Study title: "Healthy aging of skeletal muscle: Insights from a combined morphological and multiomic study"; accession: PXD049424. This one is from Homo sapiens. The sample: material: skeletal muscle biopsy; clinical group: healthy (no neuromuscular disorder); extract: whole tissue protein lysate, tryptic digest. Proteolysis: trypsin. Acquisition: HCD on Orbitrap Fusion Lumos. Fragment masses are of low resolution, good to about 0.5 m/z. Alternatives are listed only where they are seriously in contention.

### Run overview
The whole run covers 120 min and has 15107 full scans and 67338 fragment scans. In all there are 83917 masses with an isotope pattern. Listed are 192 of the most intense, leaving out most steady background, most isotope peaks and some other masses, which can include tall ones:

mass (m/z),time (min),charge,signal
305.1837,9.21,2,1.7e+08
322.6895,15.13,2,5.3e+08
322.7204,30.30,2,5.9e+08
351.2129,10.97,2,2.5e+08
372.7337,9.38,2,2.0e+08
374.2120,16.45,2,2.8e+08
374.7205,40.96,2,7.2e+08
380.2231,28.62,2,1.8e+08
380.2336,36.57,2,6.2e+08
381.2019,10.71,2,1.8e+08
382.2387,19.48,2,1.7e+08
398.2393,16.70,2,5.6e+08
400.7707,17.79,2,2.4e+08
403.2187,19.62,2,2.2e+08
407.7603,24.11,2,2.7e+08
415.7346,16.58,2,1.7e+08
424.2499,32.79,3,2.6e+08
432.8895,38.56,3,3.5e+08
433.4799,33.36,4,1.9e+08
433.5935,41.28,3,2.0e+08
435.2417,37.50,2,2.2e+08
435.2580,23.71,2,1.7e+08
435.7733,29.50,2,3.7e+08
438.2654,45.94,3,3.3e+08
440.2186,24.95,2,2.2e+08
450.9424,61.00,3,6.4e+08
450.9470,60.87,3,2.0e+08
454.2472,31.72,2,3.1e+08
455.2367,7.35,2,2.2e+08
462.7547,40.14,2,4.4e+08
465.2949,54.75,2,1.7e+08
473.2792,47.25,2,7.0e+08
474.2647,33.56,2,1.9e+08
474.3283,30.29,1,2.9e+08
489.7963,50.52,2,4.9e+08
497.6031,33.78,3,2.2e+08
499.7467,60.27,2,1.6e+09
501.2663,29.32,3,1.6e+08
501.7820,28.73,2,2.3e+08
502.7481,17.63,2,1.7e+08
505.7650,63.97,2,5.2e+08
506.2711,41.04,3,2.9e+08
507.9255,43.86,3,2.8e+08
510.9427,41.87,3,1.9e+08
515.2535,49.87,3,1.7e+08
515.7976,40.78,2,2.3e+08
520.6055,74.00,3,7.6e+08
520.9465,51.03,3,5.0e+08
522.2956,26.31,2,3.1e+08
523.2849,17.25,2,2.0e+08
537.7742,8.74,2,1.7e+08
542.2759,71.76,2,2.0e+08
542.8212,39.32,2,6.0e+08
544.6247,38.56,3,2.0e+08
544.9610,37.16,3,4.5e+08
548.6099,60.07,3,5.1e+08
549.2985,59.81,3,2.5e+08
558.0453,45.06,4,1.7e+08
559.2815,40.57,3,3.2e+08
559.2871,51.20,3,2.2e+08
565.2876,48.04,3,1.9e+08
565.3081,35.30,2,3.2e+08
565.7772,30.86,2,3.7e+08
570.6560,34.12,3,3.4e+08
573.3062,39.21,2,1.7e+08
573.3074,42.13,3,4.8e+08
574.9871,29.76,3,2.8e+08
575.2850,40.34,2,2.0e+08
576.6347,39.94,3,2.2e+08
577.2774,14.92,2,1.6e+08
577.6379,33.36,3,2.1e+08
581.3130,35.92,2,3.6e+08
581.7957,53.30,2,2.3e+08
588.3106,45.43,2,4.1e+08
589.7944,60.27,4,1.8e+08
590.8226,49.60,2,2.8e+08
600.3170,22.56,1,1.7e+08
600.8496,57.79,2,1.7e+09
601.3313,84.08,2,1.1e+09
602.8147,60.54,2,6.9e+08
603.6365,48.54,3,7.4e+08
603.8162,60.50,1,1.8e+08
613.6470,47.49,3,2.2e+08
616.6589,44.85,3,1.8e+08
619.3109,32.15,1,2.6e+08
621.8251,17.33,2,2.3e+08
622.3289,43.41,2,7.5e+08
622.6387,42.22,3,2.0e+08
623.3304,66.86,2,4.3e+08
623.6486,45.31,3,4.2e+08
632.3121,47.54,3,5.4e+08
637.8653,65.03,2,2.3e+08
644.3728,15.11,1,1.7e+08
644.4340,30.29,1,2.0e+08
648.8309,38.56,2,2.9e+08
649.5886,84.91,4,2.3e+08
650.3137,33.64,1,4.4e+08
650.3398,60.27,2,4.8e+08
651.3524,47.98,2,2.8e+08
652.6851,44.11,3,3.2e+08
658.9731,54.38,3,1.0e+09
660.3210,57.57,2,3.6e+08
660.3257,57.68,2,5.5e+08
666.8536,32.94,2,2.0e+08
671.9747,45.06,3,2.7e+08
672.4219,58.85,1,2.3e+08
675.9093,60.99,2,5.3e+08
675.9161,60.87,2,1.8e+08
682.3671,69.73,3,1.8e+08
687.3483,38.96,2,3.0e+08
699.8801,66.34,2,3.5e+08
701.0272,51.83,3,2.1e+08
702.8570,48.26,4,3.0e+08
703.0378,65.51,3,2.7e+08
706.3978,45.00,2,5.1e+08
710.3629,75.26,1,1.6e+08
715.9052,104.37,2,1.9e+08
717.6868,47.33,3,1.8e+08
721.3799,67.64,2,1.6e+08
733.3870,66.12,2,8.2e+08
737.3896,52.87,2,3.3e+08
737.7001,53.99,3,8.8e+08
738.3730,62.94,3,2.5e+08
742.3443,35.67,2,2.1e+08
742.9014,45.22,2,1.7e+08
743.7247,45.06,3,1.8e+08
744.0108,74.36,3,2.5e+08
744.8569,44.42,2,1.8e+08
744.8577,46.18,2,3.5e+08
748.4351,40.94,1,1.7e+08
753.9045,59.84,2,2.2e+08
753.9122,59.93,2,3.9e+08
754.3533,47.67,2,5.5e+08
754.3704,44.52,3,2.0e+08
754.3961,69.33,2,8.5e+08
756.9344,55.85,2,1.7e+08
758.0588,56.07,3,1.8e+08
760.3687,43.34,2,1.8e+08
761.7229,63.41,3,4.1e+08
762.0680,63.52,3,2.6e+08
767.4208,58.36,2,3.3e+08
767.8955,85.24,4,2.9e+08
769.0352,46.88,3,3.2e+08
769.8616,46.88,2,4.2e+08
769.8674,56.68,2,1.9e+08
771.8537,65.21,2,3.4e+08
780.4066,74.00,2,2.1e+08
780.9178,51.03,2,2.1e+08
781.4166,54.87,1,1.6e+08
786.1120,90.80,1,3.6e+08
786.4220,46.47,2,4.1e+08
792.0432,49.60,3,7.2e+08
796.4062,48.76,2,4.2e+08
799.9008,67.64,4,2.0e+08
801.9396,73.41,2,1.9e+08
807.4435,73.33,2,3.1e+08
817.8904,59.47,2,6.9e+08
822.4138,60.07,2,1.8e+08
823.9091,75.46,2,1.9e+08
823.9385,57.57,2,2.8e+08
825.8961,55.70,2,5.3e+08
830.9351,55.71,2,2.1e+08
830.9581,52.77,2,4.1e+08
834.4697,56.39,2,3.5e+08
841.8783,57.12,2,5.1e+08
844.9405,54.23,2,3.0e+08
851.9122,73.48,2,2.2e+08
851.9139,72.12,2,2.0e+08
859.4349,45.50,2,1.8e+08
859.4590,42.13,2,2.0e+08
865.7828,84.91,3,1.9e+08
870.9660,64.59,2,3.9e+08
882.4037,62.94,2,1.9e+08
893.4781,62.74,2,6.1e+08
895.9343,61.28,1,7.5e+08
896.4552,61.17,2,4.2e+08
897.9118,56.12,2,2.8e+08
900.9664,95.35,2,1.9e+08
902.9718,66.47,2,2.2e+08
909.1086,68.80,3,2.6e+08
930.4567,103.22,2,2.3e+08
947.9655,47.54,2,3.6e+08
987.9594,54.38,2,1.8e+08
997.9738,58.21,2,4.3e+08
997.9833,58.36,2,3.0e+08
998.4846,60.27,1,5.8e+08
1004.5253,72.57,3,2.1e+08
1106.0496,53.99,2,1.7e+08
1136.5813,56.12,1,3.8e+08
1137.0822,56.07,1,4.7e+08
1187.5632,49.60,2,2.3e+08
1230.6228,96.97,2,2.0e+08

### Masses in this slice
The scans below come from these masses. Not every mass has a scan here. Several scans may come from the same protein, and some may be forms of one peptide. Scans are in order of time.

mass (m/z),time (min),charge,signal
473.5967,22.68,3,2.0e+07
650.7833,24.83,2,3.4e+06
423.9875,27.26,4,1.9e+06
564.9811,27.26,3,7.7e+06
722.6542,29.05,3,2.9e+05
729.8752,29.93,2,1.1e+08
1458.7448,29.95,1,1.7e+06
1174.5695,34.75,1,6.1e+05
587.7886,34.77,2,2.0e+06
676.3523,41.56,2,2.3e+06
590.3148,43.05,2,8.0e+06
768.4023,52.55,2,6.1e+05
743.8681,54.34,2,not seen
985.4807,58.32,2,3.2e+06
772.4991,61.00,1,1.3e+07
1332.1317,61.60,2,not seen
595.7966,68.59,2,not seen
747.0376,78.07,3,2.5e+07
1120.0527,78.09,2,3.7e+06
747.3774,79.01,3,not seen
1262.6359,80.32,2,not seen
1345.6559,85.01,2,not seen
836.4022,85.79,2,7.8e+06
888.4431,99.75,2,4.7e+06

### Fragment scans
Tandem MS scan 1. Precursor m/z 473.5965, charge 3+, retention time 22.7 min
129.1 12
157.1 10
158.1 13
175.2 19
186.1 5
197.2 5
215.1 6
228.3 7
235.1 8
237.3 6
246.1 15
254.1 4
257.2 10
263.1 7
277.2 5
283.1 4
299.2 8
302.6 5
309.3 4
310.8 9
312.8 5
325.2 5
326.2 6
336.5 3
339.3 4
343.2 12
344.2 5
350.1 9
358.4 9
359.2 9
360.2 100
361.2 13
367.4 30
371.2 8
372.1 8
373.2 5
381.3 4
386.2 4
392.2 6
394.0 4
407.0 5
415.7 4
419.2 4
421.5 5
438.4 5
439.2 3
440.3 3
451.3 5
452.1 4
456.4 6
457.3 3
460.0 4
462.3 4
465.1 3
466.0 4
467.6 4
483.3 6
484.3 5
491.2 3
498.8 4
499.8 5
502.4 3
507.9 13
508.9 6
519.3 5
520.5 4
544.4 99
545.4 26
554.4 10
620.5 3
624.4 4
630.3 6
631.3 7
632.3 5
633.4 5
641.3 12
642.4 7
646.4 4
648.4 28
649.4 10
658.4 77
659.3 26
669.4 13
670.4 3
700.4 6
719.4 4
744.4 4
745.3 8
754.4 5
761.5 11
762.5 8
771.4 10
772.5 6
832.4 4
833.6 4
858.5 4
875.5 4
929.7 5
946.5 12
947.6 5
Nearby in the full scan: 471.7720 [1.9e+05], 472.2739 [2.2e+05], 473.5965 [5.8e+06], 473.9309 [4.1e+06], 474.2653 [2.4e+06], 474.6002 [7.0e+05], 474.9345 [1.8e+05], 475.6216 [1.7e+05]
Matched peaks: b2²⁺ = 129.1; y1-H2O = 157.1; y1-NH3 = 158.1; y1 = 175.2; y2 = 246.1; b2 = 257.2; y3-NH3 = 343.2; y3 = 360.2; y3 13C = 361.2; b6²⁺ = 381.3; b4 = 519.3; y5 = 544.4; y5 13C = 545.4; b5-NH3 = 631.3; y6-NH3 = 641.3; b5 = 648.4; b5 13C = 649.4; y6 = 658.4; y6 13C = 659.3; b6 = 761.5; y7 = 771.4; y7 13C = 772.5; b7 = 875.5; b8 = 946.5; b8 13C = 947.6
Candidate: KKDFELNALNAR
Match probability: 0.99
Also possible: none found

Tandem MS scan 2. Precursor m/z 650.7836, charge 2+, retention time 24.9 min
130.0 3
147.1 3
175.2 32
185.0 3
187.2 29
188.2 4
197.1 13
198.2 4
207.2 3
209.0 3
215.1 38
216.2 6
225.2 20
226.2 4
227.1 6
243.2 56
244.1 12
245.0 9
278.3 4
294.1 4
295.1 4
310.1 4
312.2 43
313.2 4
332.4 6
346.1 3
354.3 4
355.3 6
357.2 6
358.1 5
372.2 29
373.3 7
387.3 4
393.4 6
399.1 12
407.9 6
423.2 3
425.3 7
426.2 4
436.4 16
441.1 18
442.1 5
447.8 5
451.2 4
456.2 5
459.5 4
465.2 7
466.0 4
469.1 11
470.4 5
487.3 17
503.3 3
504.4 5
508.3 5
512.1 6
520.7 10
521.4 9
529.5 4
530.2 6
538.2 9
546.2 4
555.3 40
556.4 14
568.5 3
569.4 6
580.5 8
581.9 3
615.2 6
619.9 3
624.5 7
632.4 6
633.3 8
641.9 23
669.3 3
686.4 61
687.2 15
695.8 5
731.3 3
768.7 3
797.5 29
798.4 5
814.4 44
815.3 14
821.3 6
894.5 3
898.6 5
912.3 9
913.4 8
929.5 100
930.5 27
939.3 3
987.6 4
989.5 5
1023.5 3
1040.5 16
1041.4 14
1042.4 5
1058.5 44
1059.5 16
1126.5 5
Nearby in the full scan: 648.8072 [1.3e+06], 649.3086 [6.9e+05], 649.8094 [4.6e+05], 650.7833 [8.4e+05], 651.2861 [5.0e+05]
Matched peaks: b1 = 130.0; y1 = 175.2; a2 = 215.1; b2-H2O = 225.2; b2 = 243.2; y2 = 312.2; b3 = 372.2; b3 13C = 373.3; y3 = 441.1; y3 13C = 442.1; y7²⁺ = 465.2; b4-H2O = 469.1; b4 = 487.3; y4-NH3 = 538.2; y4 = 555.3; y4 13C = 556.4; precursor-H2O²⁺ = 641.9; y5-NH3 = 669.3; y5 = 686.4; y5 13C = 687.2; y6-NH3 = 797.5; y6-NH3 13C = 798.4; y6 = 814.4; y6 13C = 815.3; y7-NH3 = 912.3; y7 = 929.5; y7 13C = 930.5; b8 = 989.5; y8-H2O = 1040.5; y8 = 1058.5; y8 13C = 1059.5; b9 = 1126.5
Candidate: [Formyl]-TLEDQMNEHR
Match probability: 0.80
Also possible: T[Formyl]LEDQMNEHR 0.10

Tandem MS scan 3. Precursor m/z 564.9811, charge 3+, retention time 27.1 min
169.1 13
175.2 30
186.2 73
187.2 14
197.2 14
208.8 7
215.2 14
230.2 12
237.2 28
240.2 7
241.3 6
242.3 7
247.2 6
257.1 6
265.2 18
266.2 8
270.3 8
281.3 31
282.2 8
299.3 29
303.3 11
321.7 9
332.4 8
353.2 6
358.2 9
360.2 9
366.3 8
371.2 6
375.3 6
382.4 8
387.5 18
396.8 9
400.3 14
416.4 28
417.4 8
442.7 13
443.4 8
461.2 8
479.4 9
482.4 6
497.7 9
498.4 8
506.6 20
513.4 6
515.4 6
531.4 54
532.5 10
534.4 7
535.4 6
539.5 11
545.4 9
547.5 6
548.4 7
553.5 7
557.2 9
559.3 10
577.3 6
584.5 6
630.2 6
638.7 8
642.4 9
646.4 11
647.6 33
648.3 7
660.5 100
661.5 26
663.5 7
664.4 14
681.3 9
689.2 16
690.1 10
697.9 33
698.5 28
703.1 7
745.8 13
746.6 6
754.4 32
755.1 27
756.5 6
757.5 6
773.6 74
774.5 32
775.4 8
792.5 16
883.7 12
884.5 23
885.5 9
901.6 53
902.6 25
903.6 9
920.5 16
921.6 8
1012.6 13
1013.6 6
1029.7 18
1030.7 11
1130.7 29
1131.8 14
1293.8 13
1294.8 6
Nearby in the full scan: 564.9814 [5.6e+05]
Matched peaks: b2-NH3 = 169.1; y1 = 175.2; b2 = 186.2; y3²⁺ = 208.8; b3-H2O = 281.3; b3 = 299.3; y2 = 303.3; b4-H2O = 382.4; b7²⁺ = 396.8; b4 = 400.3; y3 = 416.4; y3 13C = 417.4; y4-H2O = 513.4; y8²⁺ = 515.4; y4 = 531.4; y4 13C = 532.5; b5-H2O = 545.4; precursor-H2O³⁺ = 559.3; y5-H2O = 642.4; b6-H2O = 646.4; y10²⁺ = 647.6; y5 = 660.5; y5 13C = 661.5; b6 = 664.4; y11²⁺ = 697.9; y12²⁺ = 754.4; y6-NH3 = 756.5; y6 = 773.6; y6 13C = 774.5; b7 = 792.5; y7-NH3 = 884.5; y7-NH3 13C = 885.5; y7 = 901.6; b8 = 920.5; b8 13C = 921.6; y8-NH3 = 1012.6; y8-NH3 13C = 1013.6; y8 = 1029.7; y8 13C = 1030.7; y9 = 1130.7; y9 13C = 1131.8; y10 = 1293.8; y10 13C = 1294.8
Candidate: GKLTYTQQLEDLKR
Match probability: 0.99
Also possible: none found

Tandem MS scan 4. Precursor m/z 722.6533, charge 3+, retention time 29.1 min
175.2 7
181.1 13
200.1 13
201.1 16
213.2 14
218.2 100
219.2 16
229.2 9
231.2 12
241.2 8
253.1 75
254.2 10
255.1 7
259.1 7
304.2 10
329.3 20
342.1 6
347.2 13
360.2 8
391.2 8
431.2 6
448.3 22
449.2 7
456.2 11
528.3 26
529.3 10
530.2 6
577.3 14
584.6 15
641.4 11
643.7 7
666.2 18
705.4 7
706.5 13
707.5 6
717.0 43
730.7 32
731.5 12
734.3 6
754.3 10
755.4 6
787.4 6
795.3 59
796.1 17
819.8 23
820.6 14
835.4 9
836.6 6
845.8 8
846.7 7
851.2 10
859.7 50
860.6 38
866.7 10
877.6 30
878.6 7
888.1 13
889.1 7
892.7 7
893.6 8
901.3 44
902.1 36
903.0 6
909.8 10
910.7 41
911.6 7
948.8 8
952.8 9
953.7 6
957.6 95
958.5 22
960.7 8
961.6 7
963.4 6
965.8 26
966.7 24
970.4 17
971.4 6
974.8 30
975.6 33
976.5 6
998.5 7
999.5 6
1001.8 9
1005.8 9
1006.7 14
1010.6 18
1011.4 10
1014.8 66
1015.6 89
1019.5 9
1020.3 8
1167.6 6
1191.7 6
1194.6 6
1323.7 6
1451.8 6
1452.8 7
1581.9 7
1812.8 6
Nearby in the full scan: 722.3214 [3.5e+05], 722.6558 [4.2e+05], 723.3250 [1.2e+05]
Matched peaks: y2-H2O = 200.1; y2-NH3 = 201.1; y2 = 218.2; b2 = 253.1; y3-H2O = 329.3; y3 = 347.2; y4-NH3 = 431.2; y4 = 448.3; y4 13C = 449.2; b7²⁺ = 456.2; b4 = 528.3; b4 13C = 529.3; y5 = 577.3; b9²⁺ = 584.6; b5 = 641.4; b10²⁺ = 666.2; y6 = 706.5; y6 13C = 707.5; precursor-H2O³⁺ = 717.0; b11²⁺ = 730.7; b6 = 754.3; b6 13C = 755.4; b12²⁺ = 795.3; y13²⁺ = 819.8; y7 = 835.4; y7 13C = 836.6; b13-H2O²⁺ = 851.2; b13²⁺ = 859.7; y14²⁺ = 877.6; b7-NH3 = 893.6; b14²⁺ or b7 = 910.7; y15²⁺ = 957.6; b15²⁺ = 974.8; y8 = 998.5; b16²⁺ = 1010.6; y16²⁺ = 1014.8
Candidate: HDC[Carbamidomethyl]DLLREQ[Deamidated]YEEETEAK
Match probability: 0.85
Also possible: none found

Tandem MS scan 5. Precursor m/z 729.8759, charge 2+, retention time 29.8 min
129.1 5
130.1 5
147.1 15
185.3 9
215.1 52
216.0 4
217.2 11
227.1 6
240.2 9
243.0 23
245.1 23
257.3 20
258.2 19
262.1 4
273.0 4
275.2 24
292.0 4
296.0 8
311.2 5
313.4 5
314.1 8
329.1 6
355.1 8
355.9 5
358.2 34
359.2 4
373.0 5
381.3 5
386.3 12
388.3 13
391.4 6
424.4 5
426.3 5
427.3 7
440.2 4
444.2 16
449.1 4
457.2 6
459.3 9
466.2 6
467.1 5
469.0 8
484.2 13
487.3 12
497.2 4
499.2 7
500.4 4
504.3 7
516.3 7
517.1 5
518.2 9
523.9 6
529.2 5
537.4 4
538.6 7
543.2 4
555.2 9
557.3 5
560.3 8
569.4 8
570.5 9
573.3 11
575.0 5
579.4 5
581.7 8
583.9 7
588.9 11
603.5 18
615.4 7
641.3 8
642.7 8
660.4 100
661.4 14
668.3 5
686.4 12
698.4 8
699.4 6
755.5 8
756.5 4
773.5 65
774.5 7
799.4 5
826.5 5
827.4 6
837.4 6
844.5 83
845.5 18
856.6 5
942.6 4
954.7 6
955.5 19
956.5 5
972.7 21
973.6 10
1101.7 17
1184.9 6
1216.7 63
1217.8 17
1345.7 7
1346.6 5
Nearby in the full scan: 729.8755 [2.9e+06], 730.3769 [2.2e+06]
Matched peaks: y1-H2O = 129.1; y1 = 147.1; a2 = 215.1; b2 = 243.0; y2-H2O = 257.3; y2 = 275.2; b3 = 358.2; b3 13C = 359.2; y3 = 388.3; a4 = 459.3; b4 = 487.3; y4-NH3 = 499.2; y4 = 516.3; y5 = 603.5; b5 = 615.4; y6 = 660.4; y6 13C = 661.4; b6-H2O = 668.3; b6 = 686.4; y7-H2O = 755.5; y7 = 773.5; y7 13C = 774.5; b7 = 799.4; y8-H2O = 826.5; y8-NH3 = 827.4; y8 = 844.5; y8 13C = 845.5; y9-H2O = 954.7; y9-NH3 = 955.5; y9-NH3 13C = 956.5; y9 = 972.7; y9 13C = 973.6; y10 = 1101.7; y11 = 1216.7; y11 13C = 1217.8; y12 = 1345.7; y12 13C = 1346.6
Candidate: IEDEQALGSQLQK
Match probability: 0.99
Also possible: none found

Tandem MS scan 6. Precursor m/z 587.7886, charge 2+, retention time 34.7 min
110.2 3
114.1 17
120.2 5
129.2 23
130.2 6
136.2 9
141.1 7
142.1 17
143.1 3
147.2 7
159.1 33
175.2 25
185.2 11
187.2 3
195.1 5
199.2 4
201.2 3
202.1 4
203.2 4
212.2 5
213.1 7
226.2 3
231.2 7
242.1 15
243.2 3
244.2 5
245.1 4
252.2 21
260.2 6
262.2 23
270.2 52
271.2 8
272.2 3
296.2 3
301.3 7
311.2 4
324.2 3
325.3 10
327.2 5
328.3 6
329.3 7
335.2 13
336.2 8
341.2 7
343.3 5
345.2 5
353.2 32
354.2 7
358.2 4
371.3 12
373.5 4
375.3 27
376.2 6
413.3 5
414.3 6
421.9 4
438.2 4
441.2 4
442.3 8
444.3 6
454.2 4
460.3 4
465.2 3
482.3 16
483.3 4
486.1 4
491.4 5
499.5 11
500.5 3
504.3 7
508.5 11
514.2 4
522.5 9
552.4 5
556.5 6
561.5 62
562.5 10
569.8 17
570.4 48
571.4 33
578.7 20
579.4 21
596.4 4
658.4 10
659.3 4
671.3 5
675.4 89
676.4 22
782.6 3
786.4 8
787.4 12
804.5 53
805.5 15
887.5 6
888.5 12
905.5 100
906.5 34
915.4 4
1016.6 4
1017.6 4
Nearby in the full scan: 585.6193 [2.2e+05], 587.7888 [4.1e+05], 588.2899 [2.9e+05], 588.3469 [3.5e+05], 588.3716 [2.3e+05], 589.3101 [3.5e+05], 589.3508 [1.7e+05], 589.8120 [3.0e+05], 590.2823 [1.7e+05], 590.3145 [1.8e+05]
Matched peaks: a1 = 114.1; b1 = 142.1; y1 = 175.2; a2 = 242.1; y2-H2O = 244.2; b2-H2O = 252.2; y2 = 262.2; b2 = 270.2; a3 = 343.3; b3-H2O = 353.2; b3 = 371.3; y3 = 375.3; y3 13C = 376.2; b4-H2O = 482.3; y4 = 504.3; y9-H2O²⁺ = 508.5; y5 = 561.5; y5 13C = 562.5; precursor-H2O²⁺ = 578.7; y6-NH3 = 658.4; y6-NH3 13C = 659.3; b6 = 671.3; y6 = 675.4; y6 13C = 676.4; y7-H2O = 786.4; y7-NH3 = 787.4; y7 = 804.5; y7 13C = 805.5; y8-H2O = 887.5; y8-NH3 = 888.5; y8 = 905.5; y8 13C = 906.5; y9-NH3 = 1016.6
Candidate: [Formyl]-LQTENGELSR
Match probability: 0.90
Also possible: none found

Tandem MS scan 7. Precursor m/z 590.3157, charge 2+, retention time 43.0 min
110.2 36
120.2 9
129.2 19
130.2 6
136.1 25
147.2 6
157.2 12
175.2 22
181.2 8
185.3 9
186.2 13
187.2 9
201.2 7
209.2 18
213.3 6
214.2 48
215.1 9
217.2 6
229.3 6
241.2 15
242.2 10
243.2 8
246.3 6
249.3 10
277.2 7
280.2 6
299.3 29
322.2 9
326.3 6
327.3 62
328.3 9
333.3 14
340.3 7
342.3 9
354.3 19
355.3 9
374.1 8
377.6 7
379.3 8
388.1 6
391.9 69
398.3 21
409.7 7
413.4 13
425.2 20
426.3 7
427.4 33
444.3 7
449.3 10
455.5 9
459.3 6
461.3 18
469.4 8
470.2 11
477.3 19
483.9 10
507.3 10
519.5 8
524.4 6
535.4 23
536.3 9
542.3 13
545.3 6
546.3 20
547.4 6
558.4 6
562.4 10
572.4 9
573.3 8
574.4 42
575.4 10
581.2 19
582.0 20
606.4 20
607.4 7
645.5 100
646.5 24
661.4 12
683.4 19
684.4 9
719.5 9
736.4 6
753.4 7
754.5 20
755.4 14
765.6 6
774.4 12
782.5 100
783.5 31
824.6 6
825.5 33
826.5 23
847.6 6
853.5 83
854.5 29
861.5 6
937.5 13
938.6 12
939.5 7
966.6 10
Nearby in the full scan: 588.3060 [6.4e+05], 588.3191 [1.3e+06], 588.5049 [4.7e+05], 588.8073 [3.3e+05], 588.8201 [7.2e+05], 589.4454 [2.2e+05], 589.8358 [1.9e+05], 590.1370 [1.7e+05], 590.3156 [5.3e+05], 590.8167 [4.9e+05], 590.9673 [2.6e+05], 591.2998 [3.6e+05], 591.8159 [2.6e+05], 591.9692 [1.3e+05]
Matched peaks: imm(H) = 110.2; y1 = 175.2; a2 = 186.2; b2 = 214.2; y2-NH3 = 229.3; y2 = 246.3; a3 = 299.3; b3 = 327.3; y3 = 333.3; y7²⁺ = 391.9; b4 = 398.3; y8²⁺ = 427.4; y4-NH3 = 444.3; y4 = 461.3; y9²⁺ = 483.9; y10²⁺ = 519.5; b5 = 535.4; b5 13C = 536.3; y5 = 574.4; y5 13C = 575.4; b6 = 606.4; b6 13C = 607.4; y6 = 645.5; y6 13C = 646.5; b7 = 719.5; y7-NH3 = 765.6; y7 = 782.5; y7 13C = 783.5; b8 = 847.6; y8 = 853.5; y8 13C = 854.5; y9 = 966.6
Candidate: [Formyl]-NALAHALQSAR
Match probability: 0.90
Also possible: none found

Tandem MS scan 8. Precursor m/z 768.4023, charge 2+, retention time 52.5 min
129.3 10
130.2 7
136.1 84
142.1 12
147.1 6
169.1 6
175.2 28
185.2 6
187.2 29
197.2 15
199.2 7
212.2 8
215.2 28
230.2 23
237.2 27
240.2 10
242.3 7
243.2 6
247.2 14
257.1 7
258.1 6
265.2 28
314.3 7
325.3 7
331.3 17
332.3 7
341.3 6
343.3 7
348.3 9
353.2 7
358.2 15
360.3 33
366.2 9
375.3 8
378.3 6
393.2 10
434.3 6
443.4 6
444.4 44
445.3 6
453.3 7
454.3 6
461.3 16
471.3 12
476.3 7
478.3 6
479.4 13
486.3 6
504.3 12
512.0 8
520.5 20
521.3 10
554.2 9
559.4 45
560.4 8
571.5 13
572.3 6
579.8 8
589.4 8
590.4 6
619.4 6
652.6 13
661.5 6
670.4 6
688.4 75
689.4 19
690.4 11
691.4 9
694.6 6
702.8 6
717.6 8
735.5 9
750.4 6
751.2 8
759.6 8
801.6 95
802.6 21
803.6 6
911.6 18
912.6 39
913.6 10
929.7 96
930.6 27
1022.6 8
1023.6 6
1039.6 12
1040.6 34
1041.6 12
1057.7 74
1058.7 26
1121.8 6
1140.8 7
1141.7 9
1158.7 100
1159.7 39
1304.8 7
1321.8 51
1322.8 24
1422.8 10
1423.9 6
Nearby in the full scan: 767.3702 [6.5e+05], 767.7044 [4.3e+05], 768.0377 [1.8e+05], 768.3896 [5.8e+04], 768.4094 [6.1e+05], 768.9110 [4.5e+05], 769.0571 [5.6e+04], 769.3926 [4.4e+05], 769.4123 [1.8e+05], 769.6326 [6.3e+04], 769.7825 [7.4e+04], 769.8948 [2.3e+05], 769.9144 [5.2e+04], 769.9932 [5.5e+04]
Matched peaks: imm(Y) = 136.1; y1 = 175.2; a2 = 187.2; b2-H2O = 197.2; b2 = 215.2; y2-NH3 = 314.3; y2 = 331.3; b3-H2O = 360.3; b3 = 378.3; y3 = 444.4; y3 13C = 445.3; b4-H2O = 461.3; b4 = 479.4; y4 = 559.4; y4 13C = 560.4; b5-H2O = 589.4; y10-H2O²⁺ = 652.6; y10²⁺ = 661.5; y5-H2O = 670.4; y5 = 688.4; y5 13C = 689.4; b6-H2O = 717.6; b6 = 735.5; precursor-H2O²⁺ = 759.6; y6 = 801.6; y6 13C = 802.6; y7-H2O = 911.6; y7-NH3 = 912.6; y7-NH3 13C = 913.6; y7 = 929.7; y7 13C = 930.6; y8-H2O = 1039.6; y8-NH3 = 1040.6; y8-NH3 13C = 1041.6; y8 = 1057.7; y8 13C = 1058.7; y9-H2O = 1140.8; y9-NH3 = 1141.7; y9 = 1158.7; y9 13C = 1159.7; y10-NH3 = 1304.8; y10 = 1321.8; y10 13C = 1322.8; y11 = 1422.8; y11 13C = 1423.9
Candidate: LTYTQQLEDLK[Formyl]R
Match probability: 0.90
Also possible: none found

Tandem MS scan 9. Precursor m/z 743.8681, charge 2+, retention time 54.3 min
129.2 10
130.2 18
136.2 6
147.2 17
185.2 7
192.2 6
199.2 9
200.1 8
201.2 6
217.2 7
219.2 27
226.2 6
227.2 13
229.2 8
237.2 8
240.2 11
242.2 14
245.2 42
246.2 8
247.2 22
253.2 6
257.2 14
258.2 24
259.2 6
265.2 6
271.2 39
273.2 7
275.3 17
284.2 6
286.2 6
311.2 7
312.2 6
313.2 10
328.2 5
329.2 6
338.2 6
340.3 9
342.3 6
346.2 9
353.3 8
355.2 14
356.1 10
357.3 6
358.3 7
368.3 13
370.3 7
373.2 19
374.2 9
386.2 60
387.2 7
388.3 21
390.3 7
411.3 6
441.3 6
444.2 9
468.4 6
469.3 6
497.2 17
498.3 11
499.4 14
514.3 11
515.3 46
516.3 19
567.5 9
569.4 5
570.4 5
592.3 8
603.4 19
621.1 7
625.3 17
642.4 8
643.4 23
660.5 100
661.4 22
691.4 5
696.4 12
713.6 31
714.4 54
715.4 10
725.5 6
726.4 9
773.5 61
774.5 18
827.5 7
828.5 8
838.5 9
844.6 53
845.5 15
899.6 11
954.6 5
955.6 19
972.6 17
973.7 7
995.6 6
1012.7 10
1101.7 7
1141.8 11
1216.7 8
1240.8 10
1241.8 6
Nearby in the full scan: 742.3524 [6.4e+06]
Against scan 5, this peptide measures about 27.98 Da heavier. Shared peaks include scan 5's y3, y5, y6, y7, y8, y9, y10 and y11. Shifted by that mass: that scan's b2 to 271.2, b3 to 386.2, b4 to 515.3, b5 to 643.4, b6 to 714.4.
Matched peaks: y1-H2O = 129.2; y1-NH3 = 130.2; y1 = 147.2; b2-H2O = 253.2; y2-H2O = 257.2; y2-NH3 = 258.2; b2 = 271.2; y2 = 275.3; a3 = 358.3; b3-H2O = 368.3; y3-H2O = 370.3; b3 = 386.2; b3 13C = 387.2; y3 = 388.3; b4-H2O = 497.2; y4-NH3 = 499.4; b4 = 515.3; y5 = 603.4; b5-H2O = 625.3; y6-H2O = 642.4; b5 = 643.4; y6 = 660.5; y6 13C = 661.4; b6-H2O = 696.4; b6 = 714.4; b6 13C = 715.4; y7 = 773.5; y7 13C = 774.5; b7 = 827.5; y8 = 844.6; y8 13C = 845.5; y9-NH3 = 955.6; y9 = 972.6; y9 13C = 973.7; y10 = 1101.7; y11 = 1216.7
Candidate: [Formyl]-IEDEQALGSQLQK
Match probability: 0.85
Also possible: none found

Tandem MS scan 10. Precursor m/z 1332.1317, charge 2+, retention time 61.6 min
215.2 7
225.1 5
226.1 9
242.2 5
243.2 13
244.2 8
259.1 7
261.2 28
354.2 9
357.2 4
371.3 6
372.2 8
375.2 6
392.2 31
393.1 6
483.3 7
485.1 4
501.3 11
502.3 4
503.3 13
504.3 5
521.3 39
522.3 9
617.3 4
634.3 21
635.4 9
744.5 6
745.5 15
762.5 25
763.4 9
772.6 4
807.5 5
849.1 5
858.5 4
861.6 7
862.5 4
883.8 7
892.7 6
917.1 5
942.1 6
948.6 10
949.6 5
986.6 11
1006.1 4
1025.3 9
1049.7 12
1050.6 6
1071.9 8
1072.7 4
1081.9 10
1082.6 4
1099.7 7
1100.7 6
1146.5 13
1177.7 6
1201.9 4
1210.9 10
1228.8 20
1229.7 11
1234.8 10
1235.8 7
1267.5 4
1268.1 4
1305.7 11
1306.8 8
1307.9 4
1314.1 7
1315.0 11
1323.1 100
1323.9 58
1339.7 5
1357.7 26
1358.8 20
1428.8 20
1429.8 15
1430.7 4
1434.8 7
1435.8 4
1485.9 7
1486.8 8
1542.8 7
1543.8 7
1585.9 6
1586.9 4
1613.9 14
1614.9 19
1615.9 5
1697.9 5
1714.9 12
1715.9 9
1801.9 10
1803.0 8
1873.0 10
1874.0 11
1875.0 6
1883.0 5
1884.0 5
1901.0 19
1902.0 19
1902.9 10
Matched peaks: a2 = 215.2; b2-H2O = 225.1; b2 = 243.2; y2 = 261.2; b3-H2O = 354.2; b3 = 372.2; y3-NH3 = 375.2; y3 = 392.2; y3 13C = 393.1; b4-H2O = 483.3; b4 = 501.3; b4 13C = 502.3; y4-H2O = 503.3; y4 = 521.3; y4 13C = 522.3; y5-NH3 = 617.3; y5 = 634.3; y5 13C = 635.4; y6-H2O = 744.5; y6-NH3 = 745.5; y6 = 762.5; y6 13C = 763.4; y7 = 861.6; y7 13C = 862.5; y17²⁺ = 917.1; y8 = 948.6; y8 13C = 949.6; b8 = 986.6; y19²⁺ = 1025.3; y9 = 1049.7; y9 13C = 1050.6; y20²⁺ = 1081.9; b9-NH3 = 1082.6; b9 = 1099.7; b9 13C = 1100.7; y21²⁺ = 1146.5; y11 = 1177.7; y22²⁺ = 1210.9; b10 = 1228.8; b10 13C = 1229.7; y12 = 1234.8; y12 13C = 1235.8; y13 = 1305.7; y13 13C = 1306.8; precursor-H2O²⁺ = 1323.1; b11-H2O = 1339.7; b11 = 1357.7; b11 13C = 1358.8; b12 = 1428.8; b12 13C = 1429.8; y14 = 1434.8; y14 13C = 1435.8; b13 = 1485.9; b14 = 1542.8; b14 13C = 1543.8; a15 = 1585.9; b15 = 1613.9; b16-NH3 = 1697.9; b16 = 1714.9; b16 13C = 1715.9; b17 = 1801.9; b17 13C = 1803.0; a18 = 1873.0; b18-H2O = 1883.0; b18 = 1901.0; b18 13C = 1902.0
Candidate: ELEEISERLEEAGGATSVQIEMNK as its M+1 isotope
Match probability: 0.20
Also possible: ELEEISERLEEAGGATSVQ[Deamidated]IEMNK 0.05

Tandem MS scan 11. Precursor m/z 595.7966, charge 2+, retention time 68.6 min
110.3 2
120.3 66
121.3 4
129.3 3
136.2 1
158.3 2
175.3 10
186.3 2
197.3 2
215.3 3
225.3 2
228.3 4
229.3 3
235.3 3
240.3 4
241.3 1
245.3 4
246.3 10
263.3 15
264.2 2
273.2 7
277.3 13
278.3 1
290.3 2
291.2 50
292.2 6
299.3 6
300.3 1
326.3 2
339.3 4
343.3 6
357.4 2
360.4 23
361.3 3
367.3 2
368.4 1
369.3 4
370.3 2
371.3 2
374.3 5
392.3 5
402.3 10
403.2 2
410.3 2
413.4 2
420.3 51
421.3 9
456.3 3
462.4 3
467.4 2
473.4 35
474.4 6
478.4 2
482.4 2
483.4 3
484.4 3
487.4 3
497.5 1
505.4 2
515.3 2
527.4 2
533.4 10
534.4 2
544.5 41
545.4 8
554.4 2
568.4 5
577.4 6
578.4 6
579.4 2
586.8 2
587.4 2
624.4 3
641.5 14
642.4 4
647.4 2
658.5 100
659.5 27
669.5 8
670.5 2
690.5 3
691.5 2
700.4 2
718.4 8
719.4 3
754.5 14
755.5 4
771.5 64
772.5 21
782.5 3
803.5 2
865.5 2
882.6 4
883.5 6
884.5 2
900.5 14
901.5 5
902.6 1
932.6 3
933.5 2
Relative to scan 1, the neutral mass is about 228.19 Da lighter. Recurring here: that scan's y1, y2, y3, y5, y6 and y7. Moved by the same mass: scan 1's b4 to 291.2 (b2 here), b5 to 420.3 (b3 here), b6 to 533.4 (b4 here), b8 to 718.4 (b6 here).
Matched peaks: imm(F) = 120.3; y1-NH3 = 158.3; y1 = 175.3; y2 = 246.3; a2 = 263.3; b2-H2O = 273.2; b2 = 291.2; y3-NH3 = 343.3; y3 = 360.4; y3 13C = 361.3; a3 = 392.3; b3-H2O = 402.3; b3-H2O 13C = 403.2; b3 = 420.3; b3 13C = 421.3; y4-NH3 = 456.3; y4 = 473.4; y4 13C = 474.4; b4-H2O = 515.3; b4 = 533.4; b4 13C = 534.4; y5 = 544.5; y5 13C = 545.4; y6-NH3 = 641.5; y6-NH3 13C = 642.4; y6 = 658.5; y6 13C = 659.5; a6 = 690.5; b6 = 718.4; b6 13C = 719.4; y7-NH3 = 754.5; y7-NH3 13C = 755.5; y7 = 771.5; y7 13C = 772.5; a7 = 803.5; y8-H2O = 882.6; y8 = 900.5; y8 13C = 901.5
Candidate: [Formyl]-DFELNALNAR
Match probability: 0.80
Also possible: none found

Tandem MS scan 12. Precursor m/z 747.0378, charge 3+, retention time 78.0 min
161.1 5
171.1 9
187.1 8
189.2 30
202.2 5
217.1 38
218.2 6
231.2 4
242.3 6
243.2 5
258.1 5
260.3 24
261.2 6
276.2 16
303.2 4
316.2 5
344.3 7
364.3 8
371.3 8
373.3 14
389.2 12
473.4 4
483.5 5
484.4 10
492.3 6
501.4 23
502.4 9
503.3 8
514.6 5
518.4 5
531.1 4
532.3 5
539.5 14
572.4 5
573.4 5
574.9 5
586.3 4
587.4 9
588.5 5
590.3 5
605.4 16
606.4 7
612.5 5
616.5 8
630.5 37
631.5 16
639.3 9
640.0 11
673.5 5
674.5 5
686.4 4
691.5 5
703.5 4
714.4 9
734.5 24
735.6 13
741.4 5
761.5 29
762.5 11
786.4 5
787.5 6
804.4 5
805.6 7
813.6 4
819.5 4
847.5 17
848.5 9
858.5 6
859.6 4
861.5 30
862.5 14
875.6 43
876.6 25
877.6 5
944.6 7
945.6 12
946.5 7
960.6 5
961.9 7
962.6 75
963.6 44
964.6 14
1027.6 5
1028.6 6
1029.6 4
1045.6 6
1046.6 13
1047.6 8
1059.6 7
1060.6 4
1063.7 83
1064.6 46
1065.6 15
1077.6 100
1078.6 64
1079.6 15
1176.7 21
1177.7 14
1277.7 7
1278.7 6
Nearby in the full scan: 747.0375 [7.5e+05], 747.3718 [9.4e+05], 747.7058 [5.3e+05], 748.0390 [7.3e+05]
Matched peaks: a2 = 189.2; b2 = 217.1; y2 = 260.3; b3 = 364.3; y3 = 373.3; y4-NH3 = 484.4; b4 = 492.3; y4 = 501.4; y4 13C = 502.4; y9²⁺ = 532.3; b9²⁺ = 539.5; b5-H2O = 587.4; b5 = 605.4; b5 13C = 606.4; y5-H2O = 612.5; y5 = 630.5; y5 13C = 631.5; y11²⁺ or b11²⁺ = 639.3; b6 = 734.5; b6 13C = 735.6; y6 = 761.5; y6 13C = 762.5; b14²⁺ = 805.6; b7 = 847.5; b7 13C = 848.5; y7-NH3 = 858.5; y7-NH3 13C = 859.6; y7 = 875.6; y7 13C = 876.6; b8-NH3 or y8-NH3 = 945.6; y8 or b8 = 962.6; y9-H2O = 1045.6; y9-NH3 = 1046.6; y9-NH3 13C = 1047.6; b9-H2O = 1059.6; y9 = 1063.7; y9 13C = 1064.6; b9 = 1077.6; b9 13C = 1078.6; b10 = 1176.7; b10 13C = 1177.7
Candidate: SEFKLELDDVTSNMEQIIK
Match probability: 0.90
Also possible: none found

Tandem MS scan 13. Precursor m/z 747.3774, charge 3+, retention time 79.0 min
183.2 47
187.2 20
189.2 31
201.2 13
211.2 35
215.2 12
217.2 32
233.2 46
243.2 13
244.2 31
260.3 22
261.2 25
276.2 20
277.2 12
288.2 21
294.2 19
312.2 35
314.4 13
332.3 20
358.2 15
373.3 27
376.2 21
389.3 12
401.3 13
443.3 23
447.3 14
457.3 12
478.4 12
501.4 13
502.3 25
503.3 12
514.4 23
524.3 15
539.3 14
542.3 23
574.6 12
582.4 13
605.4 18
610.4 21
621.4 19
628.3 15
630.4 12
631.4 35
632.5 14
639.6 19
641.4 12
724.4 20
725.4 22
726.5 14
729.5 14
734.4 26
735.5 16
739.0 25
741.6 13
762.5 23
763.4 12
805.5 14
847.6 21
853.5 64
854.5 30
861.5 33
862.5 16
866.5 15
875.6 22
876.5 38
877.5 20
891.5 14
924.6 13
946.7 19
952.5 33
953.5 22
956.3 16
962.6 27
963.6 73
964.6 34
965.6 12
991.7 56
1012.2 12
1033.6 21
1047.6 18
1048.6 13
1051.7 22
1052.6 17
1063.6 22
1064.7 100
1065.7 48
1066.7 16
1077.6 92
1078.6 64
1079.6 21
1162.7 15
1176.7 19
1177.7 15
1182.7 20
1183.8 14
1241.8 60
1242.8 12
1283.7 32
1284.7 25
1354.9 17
Relative to scan 12, this peptide measures about 1.02 Da heavier. The peaks in common include that scan's b6, b7, b9, b9²⁺, b10, b14²⁺, y2 and y3.
Matched peaks: y3²⁺ = 187.2; a2 = 189.2; b2 = 217.2; y2-NH3 = 243.2; y2 = 260.3; y3 = 373.3; y4 = 502.3; b9²⁺ = 539.3; y10²⁺ = 582.4; b5 = 605.4; y5 = 631.4; y5 13C = 632.5; b11²⁺ = 639.6; b6 = 734.4; precursor-H2O³⁺ = 741.6; y6 = 762.5; y6 13C = 763.4; b14²⁺ = 805.5; b7 = 847.6; y7 = 876.5; y7 13C = 877.5; b8 = 962.6; y8 = 963.6; y8 13C = 964.6; b18²⁺ or y9-NH3 = 1047.6; y9 = 1064.7; y9 13C = 1065.7; b9 = 1077.6; b9 13C = 1078.6; b10 = 1176.7; b10 13C = 1177.7
Candidate: SEFKLELDDVTSNMEQ[Deamidated]IIK
Match probability: 0.85
Also possible: SEFKLELDDVTSNMEQIIK as its M+1 isotope 0.05

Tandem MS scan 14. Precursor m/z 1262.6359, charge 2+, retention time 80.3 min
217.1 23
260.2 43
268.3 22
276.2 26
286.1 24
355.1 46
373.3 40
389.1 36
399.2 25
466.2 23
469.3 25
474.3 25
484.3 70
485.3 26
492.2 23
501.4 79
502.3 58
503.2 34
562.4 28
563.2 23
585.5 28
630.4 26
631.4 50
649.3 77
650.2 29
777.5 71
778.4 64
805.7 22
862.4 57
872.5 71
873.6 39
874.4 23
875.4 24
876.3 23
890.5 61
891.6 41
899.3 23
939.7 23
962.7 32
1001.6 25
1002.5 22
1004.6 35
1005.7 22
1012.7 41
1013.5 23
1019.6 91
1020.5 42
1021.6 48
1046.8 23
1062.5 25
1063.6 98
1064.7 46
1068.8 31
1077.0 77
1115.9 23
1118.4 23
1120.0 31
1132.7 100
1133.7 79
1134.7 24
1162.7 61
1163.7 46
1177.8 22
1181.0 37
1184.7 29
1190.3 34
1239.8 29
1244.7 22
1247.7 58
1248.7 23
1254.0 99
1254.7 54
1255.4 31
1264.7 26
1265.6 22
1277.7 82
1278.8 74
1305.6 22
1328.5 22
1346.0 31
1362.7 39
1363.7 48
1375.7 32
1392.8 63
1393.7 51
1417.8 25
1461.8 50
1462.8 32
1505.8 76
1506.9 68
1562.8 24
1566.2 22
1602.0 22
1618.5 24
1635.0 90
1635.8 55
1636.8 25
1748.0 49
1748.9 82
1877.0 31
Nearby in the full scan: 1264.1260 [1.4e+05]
Relative to scan 12, this peptide measures about 285.17 Da heavier. The peaks in common include scan 12's y2, y4, y5 and y9. Moved by the same mass: scan 12's b3 to 649.3 (b5 here), b4 to 777.5 (b6 here), b5 to 890.5 (b7 here), b6 to 1019.6 (b8 here), b7 to 1132.7 (b9 here).
Matched peaks: y2 = 260.2; b2-H2O = 268.3; b2 = 286.1; b3-H2O = 355.1; b3 or y3 = 373.3; a4 = 474.3; b4-H2O = 484.3; y4 = 501.4; y5 = 630.4; b5-H2O = 631.4; b5 = 649.3; b5 13C = 650.2; b6 = 777.5; b7-H2O = 872.5; b7-H2O 13C = 873.6; b7 = 890.5; b7 13C = 891.6; y8 = 962.7; b8-H2O = 1001.6; b8 = 1019.6; b8 13C = 1020.5; y9 = 1063.6; y9 13C = 1064.7; b9 = 1132.7; b9 13C = 1133.7; y10 = 1162.7; y10 13C = 1163.7; b10 = 1247.7; b10 13C = 1248.7; precursor-H2O²⁺ = 1254.0; y11 = 1277.7; y11 13C = 1278.8; b11 = 1362.7; y12 = 1392.8; y12 13C = 1393.7; b12 = 1461.8; b12 13C = 1462.8; y13 = 1505.8; y13 13C = 1506.9; b13 = 1562.8; y14 = 1635.0; y14 13C = 1635.8; y15 = 1748.0; b16-H2O = 1877.0
Candidate: [Formyl]-EKSEFKLELDDVTSNMEQIIK
Match probability: 0.75
Also possible: EK[Formyl]SEFKLELDDVTSNMEQIIK 0.10

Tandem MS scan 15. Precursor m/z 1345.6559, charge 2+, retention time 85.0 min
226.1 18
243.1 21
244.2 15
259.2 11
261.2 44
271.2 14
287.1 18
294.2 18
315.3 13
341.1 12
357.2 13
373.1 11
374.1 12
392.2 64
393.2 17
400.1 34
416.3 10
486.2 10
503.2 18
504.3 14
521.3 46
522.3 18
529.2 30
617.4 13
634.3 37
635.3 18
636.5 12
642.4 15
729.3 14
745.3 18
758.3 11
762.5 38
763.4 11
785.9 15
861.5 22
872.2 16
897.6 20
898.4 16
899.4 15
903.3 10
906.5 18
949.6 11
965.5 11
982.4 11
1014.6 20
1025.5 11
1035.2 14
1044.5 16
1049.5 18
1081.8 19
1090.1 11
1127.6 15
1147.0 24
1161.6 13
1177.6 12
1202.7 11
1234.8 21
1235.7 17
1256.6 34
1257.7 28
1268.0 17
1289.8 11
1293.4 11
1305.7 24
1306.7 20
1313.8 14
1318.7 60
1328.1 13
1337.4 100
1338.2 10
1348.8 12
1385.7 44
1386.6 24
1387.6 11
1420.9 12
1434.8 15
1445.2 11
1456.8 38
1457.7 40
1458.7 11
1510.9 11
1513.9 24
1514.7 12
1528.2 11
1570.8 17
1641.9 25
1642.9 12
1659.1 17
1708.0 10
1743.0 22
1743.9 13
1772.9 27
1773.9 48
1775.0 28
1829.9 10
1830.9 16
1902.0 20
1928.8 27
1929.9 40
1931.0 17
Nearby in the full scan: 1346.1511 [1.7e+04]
Matched peaks: a2 = 243.1; y2 = 261.2; b2 = 271.2; y3 = 392.2; y3 13C = 393.2; b3 = 400.1; y4-H2O = 503.2; y4 = 521.3; y4 13C = 522.3; b4 = 529.2; y5-NH3 = 617.4; y5 = 634.3; y5 13C = 635.3; b5 = 642.4; b6 = 729.3; y6 = 762.5; y6 13C = 763.4; y7 = 861.5; b8 = 1014.6; y9 = 1049.5; y20²⁺ = 1081.8; b9 = 1127.6; y11 = 1177.6; y12 = 1234.8; y12 13C = 1235.7; b10 = 1256.6; b10 13C = 1257.7; y13 = 1305.7; y13 13C = 1306.7; b11 = 1385.7; b11 13C = 1386.6; y14 = 1434.8; b12 = 1456.8; b12 13C = 1457.7; b13 = 1513.9; b13 13C = 1514.7; b14 = 1570.8; b15 = 1641.9; b15 13C = 1642.9; b16 = 1743.0; b16 13C = 1743.9; b17 = 1829.9; b18 = 1928.8; b18 13C = 1929.9
Candidate: [Formyl]-ELEEISERLEEAGGATSVQIEMNK
Match probability: 0.80
Also possible: none found

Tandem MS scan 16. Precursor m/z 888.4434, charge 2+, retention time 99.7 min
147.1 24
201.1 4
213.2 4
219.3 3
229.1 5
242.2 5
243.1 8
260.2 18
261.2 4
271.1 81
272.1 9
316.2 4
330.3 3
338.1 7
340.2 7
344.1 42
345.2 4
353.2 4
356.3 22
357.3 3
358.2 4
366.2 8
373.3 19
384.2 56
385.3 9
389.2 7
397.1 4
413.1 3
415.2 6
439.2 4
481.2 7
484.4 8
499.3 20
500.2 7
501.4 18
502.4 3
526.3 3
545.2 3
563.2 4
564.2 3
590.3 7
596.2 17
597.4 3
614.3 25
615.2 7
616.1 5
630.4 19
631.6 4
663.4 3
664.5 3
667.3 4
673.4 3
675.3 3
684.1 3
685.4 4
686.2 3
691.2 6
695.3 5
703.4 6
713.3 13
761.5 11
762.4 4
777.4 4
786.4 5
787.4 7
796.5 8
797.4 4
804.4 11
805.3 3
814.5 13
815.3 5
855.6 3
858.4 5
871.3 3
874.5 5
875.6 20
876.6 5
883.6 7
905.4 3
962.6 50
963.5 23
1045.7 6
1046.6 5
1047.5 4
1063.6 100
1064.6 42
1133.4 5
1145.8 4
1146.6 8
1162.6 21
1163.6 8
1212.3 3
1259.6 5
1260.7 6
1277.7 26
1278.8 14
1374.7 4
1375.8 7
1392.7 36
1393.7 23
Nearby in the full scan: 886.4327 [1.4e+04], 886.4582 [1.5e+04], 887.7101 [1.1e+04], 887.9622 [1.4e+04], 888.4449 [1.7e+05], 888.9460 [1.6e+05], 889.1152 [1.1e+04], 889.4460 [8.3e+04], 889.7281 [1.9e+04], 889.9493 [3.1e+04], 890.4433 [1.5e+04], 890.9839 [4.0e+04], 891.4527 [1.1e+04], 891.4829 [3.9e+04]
Against scan 12, the neutral mass is about 463.22 Da lighter. Shared peaks include scan 12's y2, y3, y4, y5, y6, y7 and y9. Shifted by that mass: scan 12's b6 to 271.1 (b2 here), b7 to 384.2 (b3 here), b9 to 614.3 (b5 here), b10 to 713.3 (b6 here).
Matched peaks: y1 = 147.1; y2 = 260.2; b2 = 271.1; a3 or y3-NH3 = 356.3; b3-H2O = 366.2; y3 = 373.3; b3 = 384.2; b3 13C = 385.3; b4-H2O = 481.2; y4-NH3 = 484.4; b4 = 499.3; b4 13C = 500.2; y4 = 501.4; y4 13C = 502.4; b5-H2O = 596.2; b5-H2O 13C = 597.4; b5 = 614.3; b5 13C = 615.2; y5 = 630.4; y5 13C = 631.6; a6 = 685.4; b6 = 713.3; y6 = 761.5; y6 13C = 762.4; a7 = 786.4; b7-H2O = 796.5; b7-H2O 13C = 797.4; b7 = 814.5; b7 13C = 815.3; y7 = 875.6; y7 13C = 876.6; y8 = 962.6; y8 13C = 963.5; y9 = 1063.6; y9 13C = 1064.6; b10 = 1146.6; y10 = 1162.6; y10 13C = 1163.6; y11-NH3 = 1260.7; y11 = 1277.7; y11 13C = 1278.8; y12-H2O = 1374.7; y12 = 1392.7; y12 13C = 1393.7
Candidate: [Formyl]-LELDDVTSNMEQIIK
Match probability: 0.80
Also possible: none found

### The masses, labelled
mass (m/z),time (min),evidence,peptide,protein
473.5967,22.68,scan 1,KKDFELNALNAR,MYH7
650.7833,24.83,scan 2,[Formyl]-TLEDQMNEHR (site uncertain),MYH7
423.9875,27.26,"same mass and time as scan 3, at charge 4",GKLTYTQQLEDLKR,MYH7
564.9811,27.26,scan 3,GKLTYTQQLEDLKR,MYH7
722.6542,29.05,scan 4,HDC[Carbamidomethyl]DLLREQ[Deamidated]YEEETEAK,MYH7 (or a close relative)
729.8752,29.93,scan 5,IEDEQALGSQLQK,MYH7
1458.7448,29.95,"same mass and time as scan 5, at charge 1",IEDEQALGSQLQK,MYH7
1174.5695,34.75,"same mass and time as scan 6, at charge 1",[Formyl]-LQTENGELSR,MYH7
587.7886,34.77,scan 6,[Formyl]-LQTENGELSR,MYH7
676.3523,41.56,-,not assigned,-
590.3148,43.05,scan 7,[Formyl]-NALAHALQSAR,MYH7 (or a close relative)
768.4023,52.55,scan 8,LTYTQQLEDLK[Formyl]R,MYH7
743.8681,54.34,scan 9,[Formyl]-IEDEQALGSQLQK,MYH7
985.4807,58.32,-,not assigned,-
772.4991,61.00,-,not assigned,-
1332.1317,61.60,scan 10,ELEEISERLEEAGGATSVQIEMNK as its M+1 isotope (only a guess),"MYH7 (or a close relative), if the peptide is right"
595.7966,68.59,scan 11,[Formyl]-DFELNALNAR (uncertain),"MYH7, if the peptide is right"
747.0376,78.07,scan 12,SEFKLELDDVTSNMEQIIK,MYH7 (or a close relative)
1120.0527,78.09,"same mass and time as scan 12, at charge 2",SEFKLELDDVTSNMEQIIK,MYH7 (or a close relative)
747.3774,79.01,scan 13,SEFKLELDDVTSNMEQ[Deamidated]IIK,MYH7 (or a close relative)
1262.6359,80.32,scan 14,[Formyl]-EKSEFKLELDDVTSNMEQIIK (site uncertain),MYH7 (or a close relative)
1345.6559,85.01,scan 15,[Formyl]-ELEEISERLEEAGGATSVQIEMNK (uncertain),"MYH7 (or a close relative), if the peptide is right"
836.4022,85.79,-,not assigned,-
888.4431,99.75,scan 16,[Formyl]-LELDDVTSNMEQIIK (uncertain),"MYH7 (or a close relative), if the peptide is right"

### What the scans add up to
- Scans 1, 2, 3, 4, 5, 6, 7, 8, 9, 12, 13 and 14: 10 peptides of Myosin-7 (MYH7, P12883). These scans cover residues 1082-1106, 1220-1240, 1251-1260, 1280-1289, 1304-1317 and 1327-1354 of its 1935 residues. 4 of the peptides could also come from a close relative. Scans 10, 11, 15 and 16 may belong here too.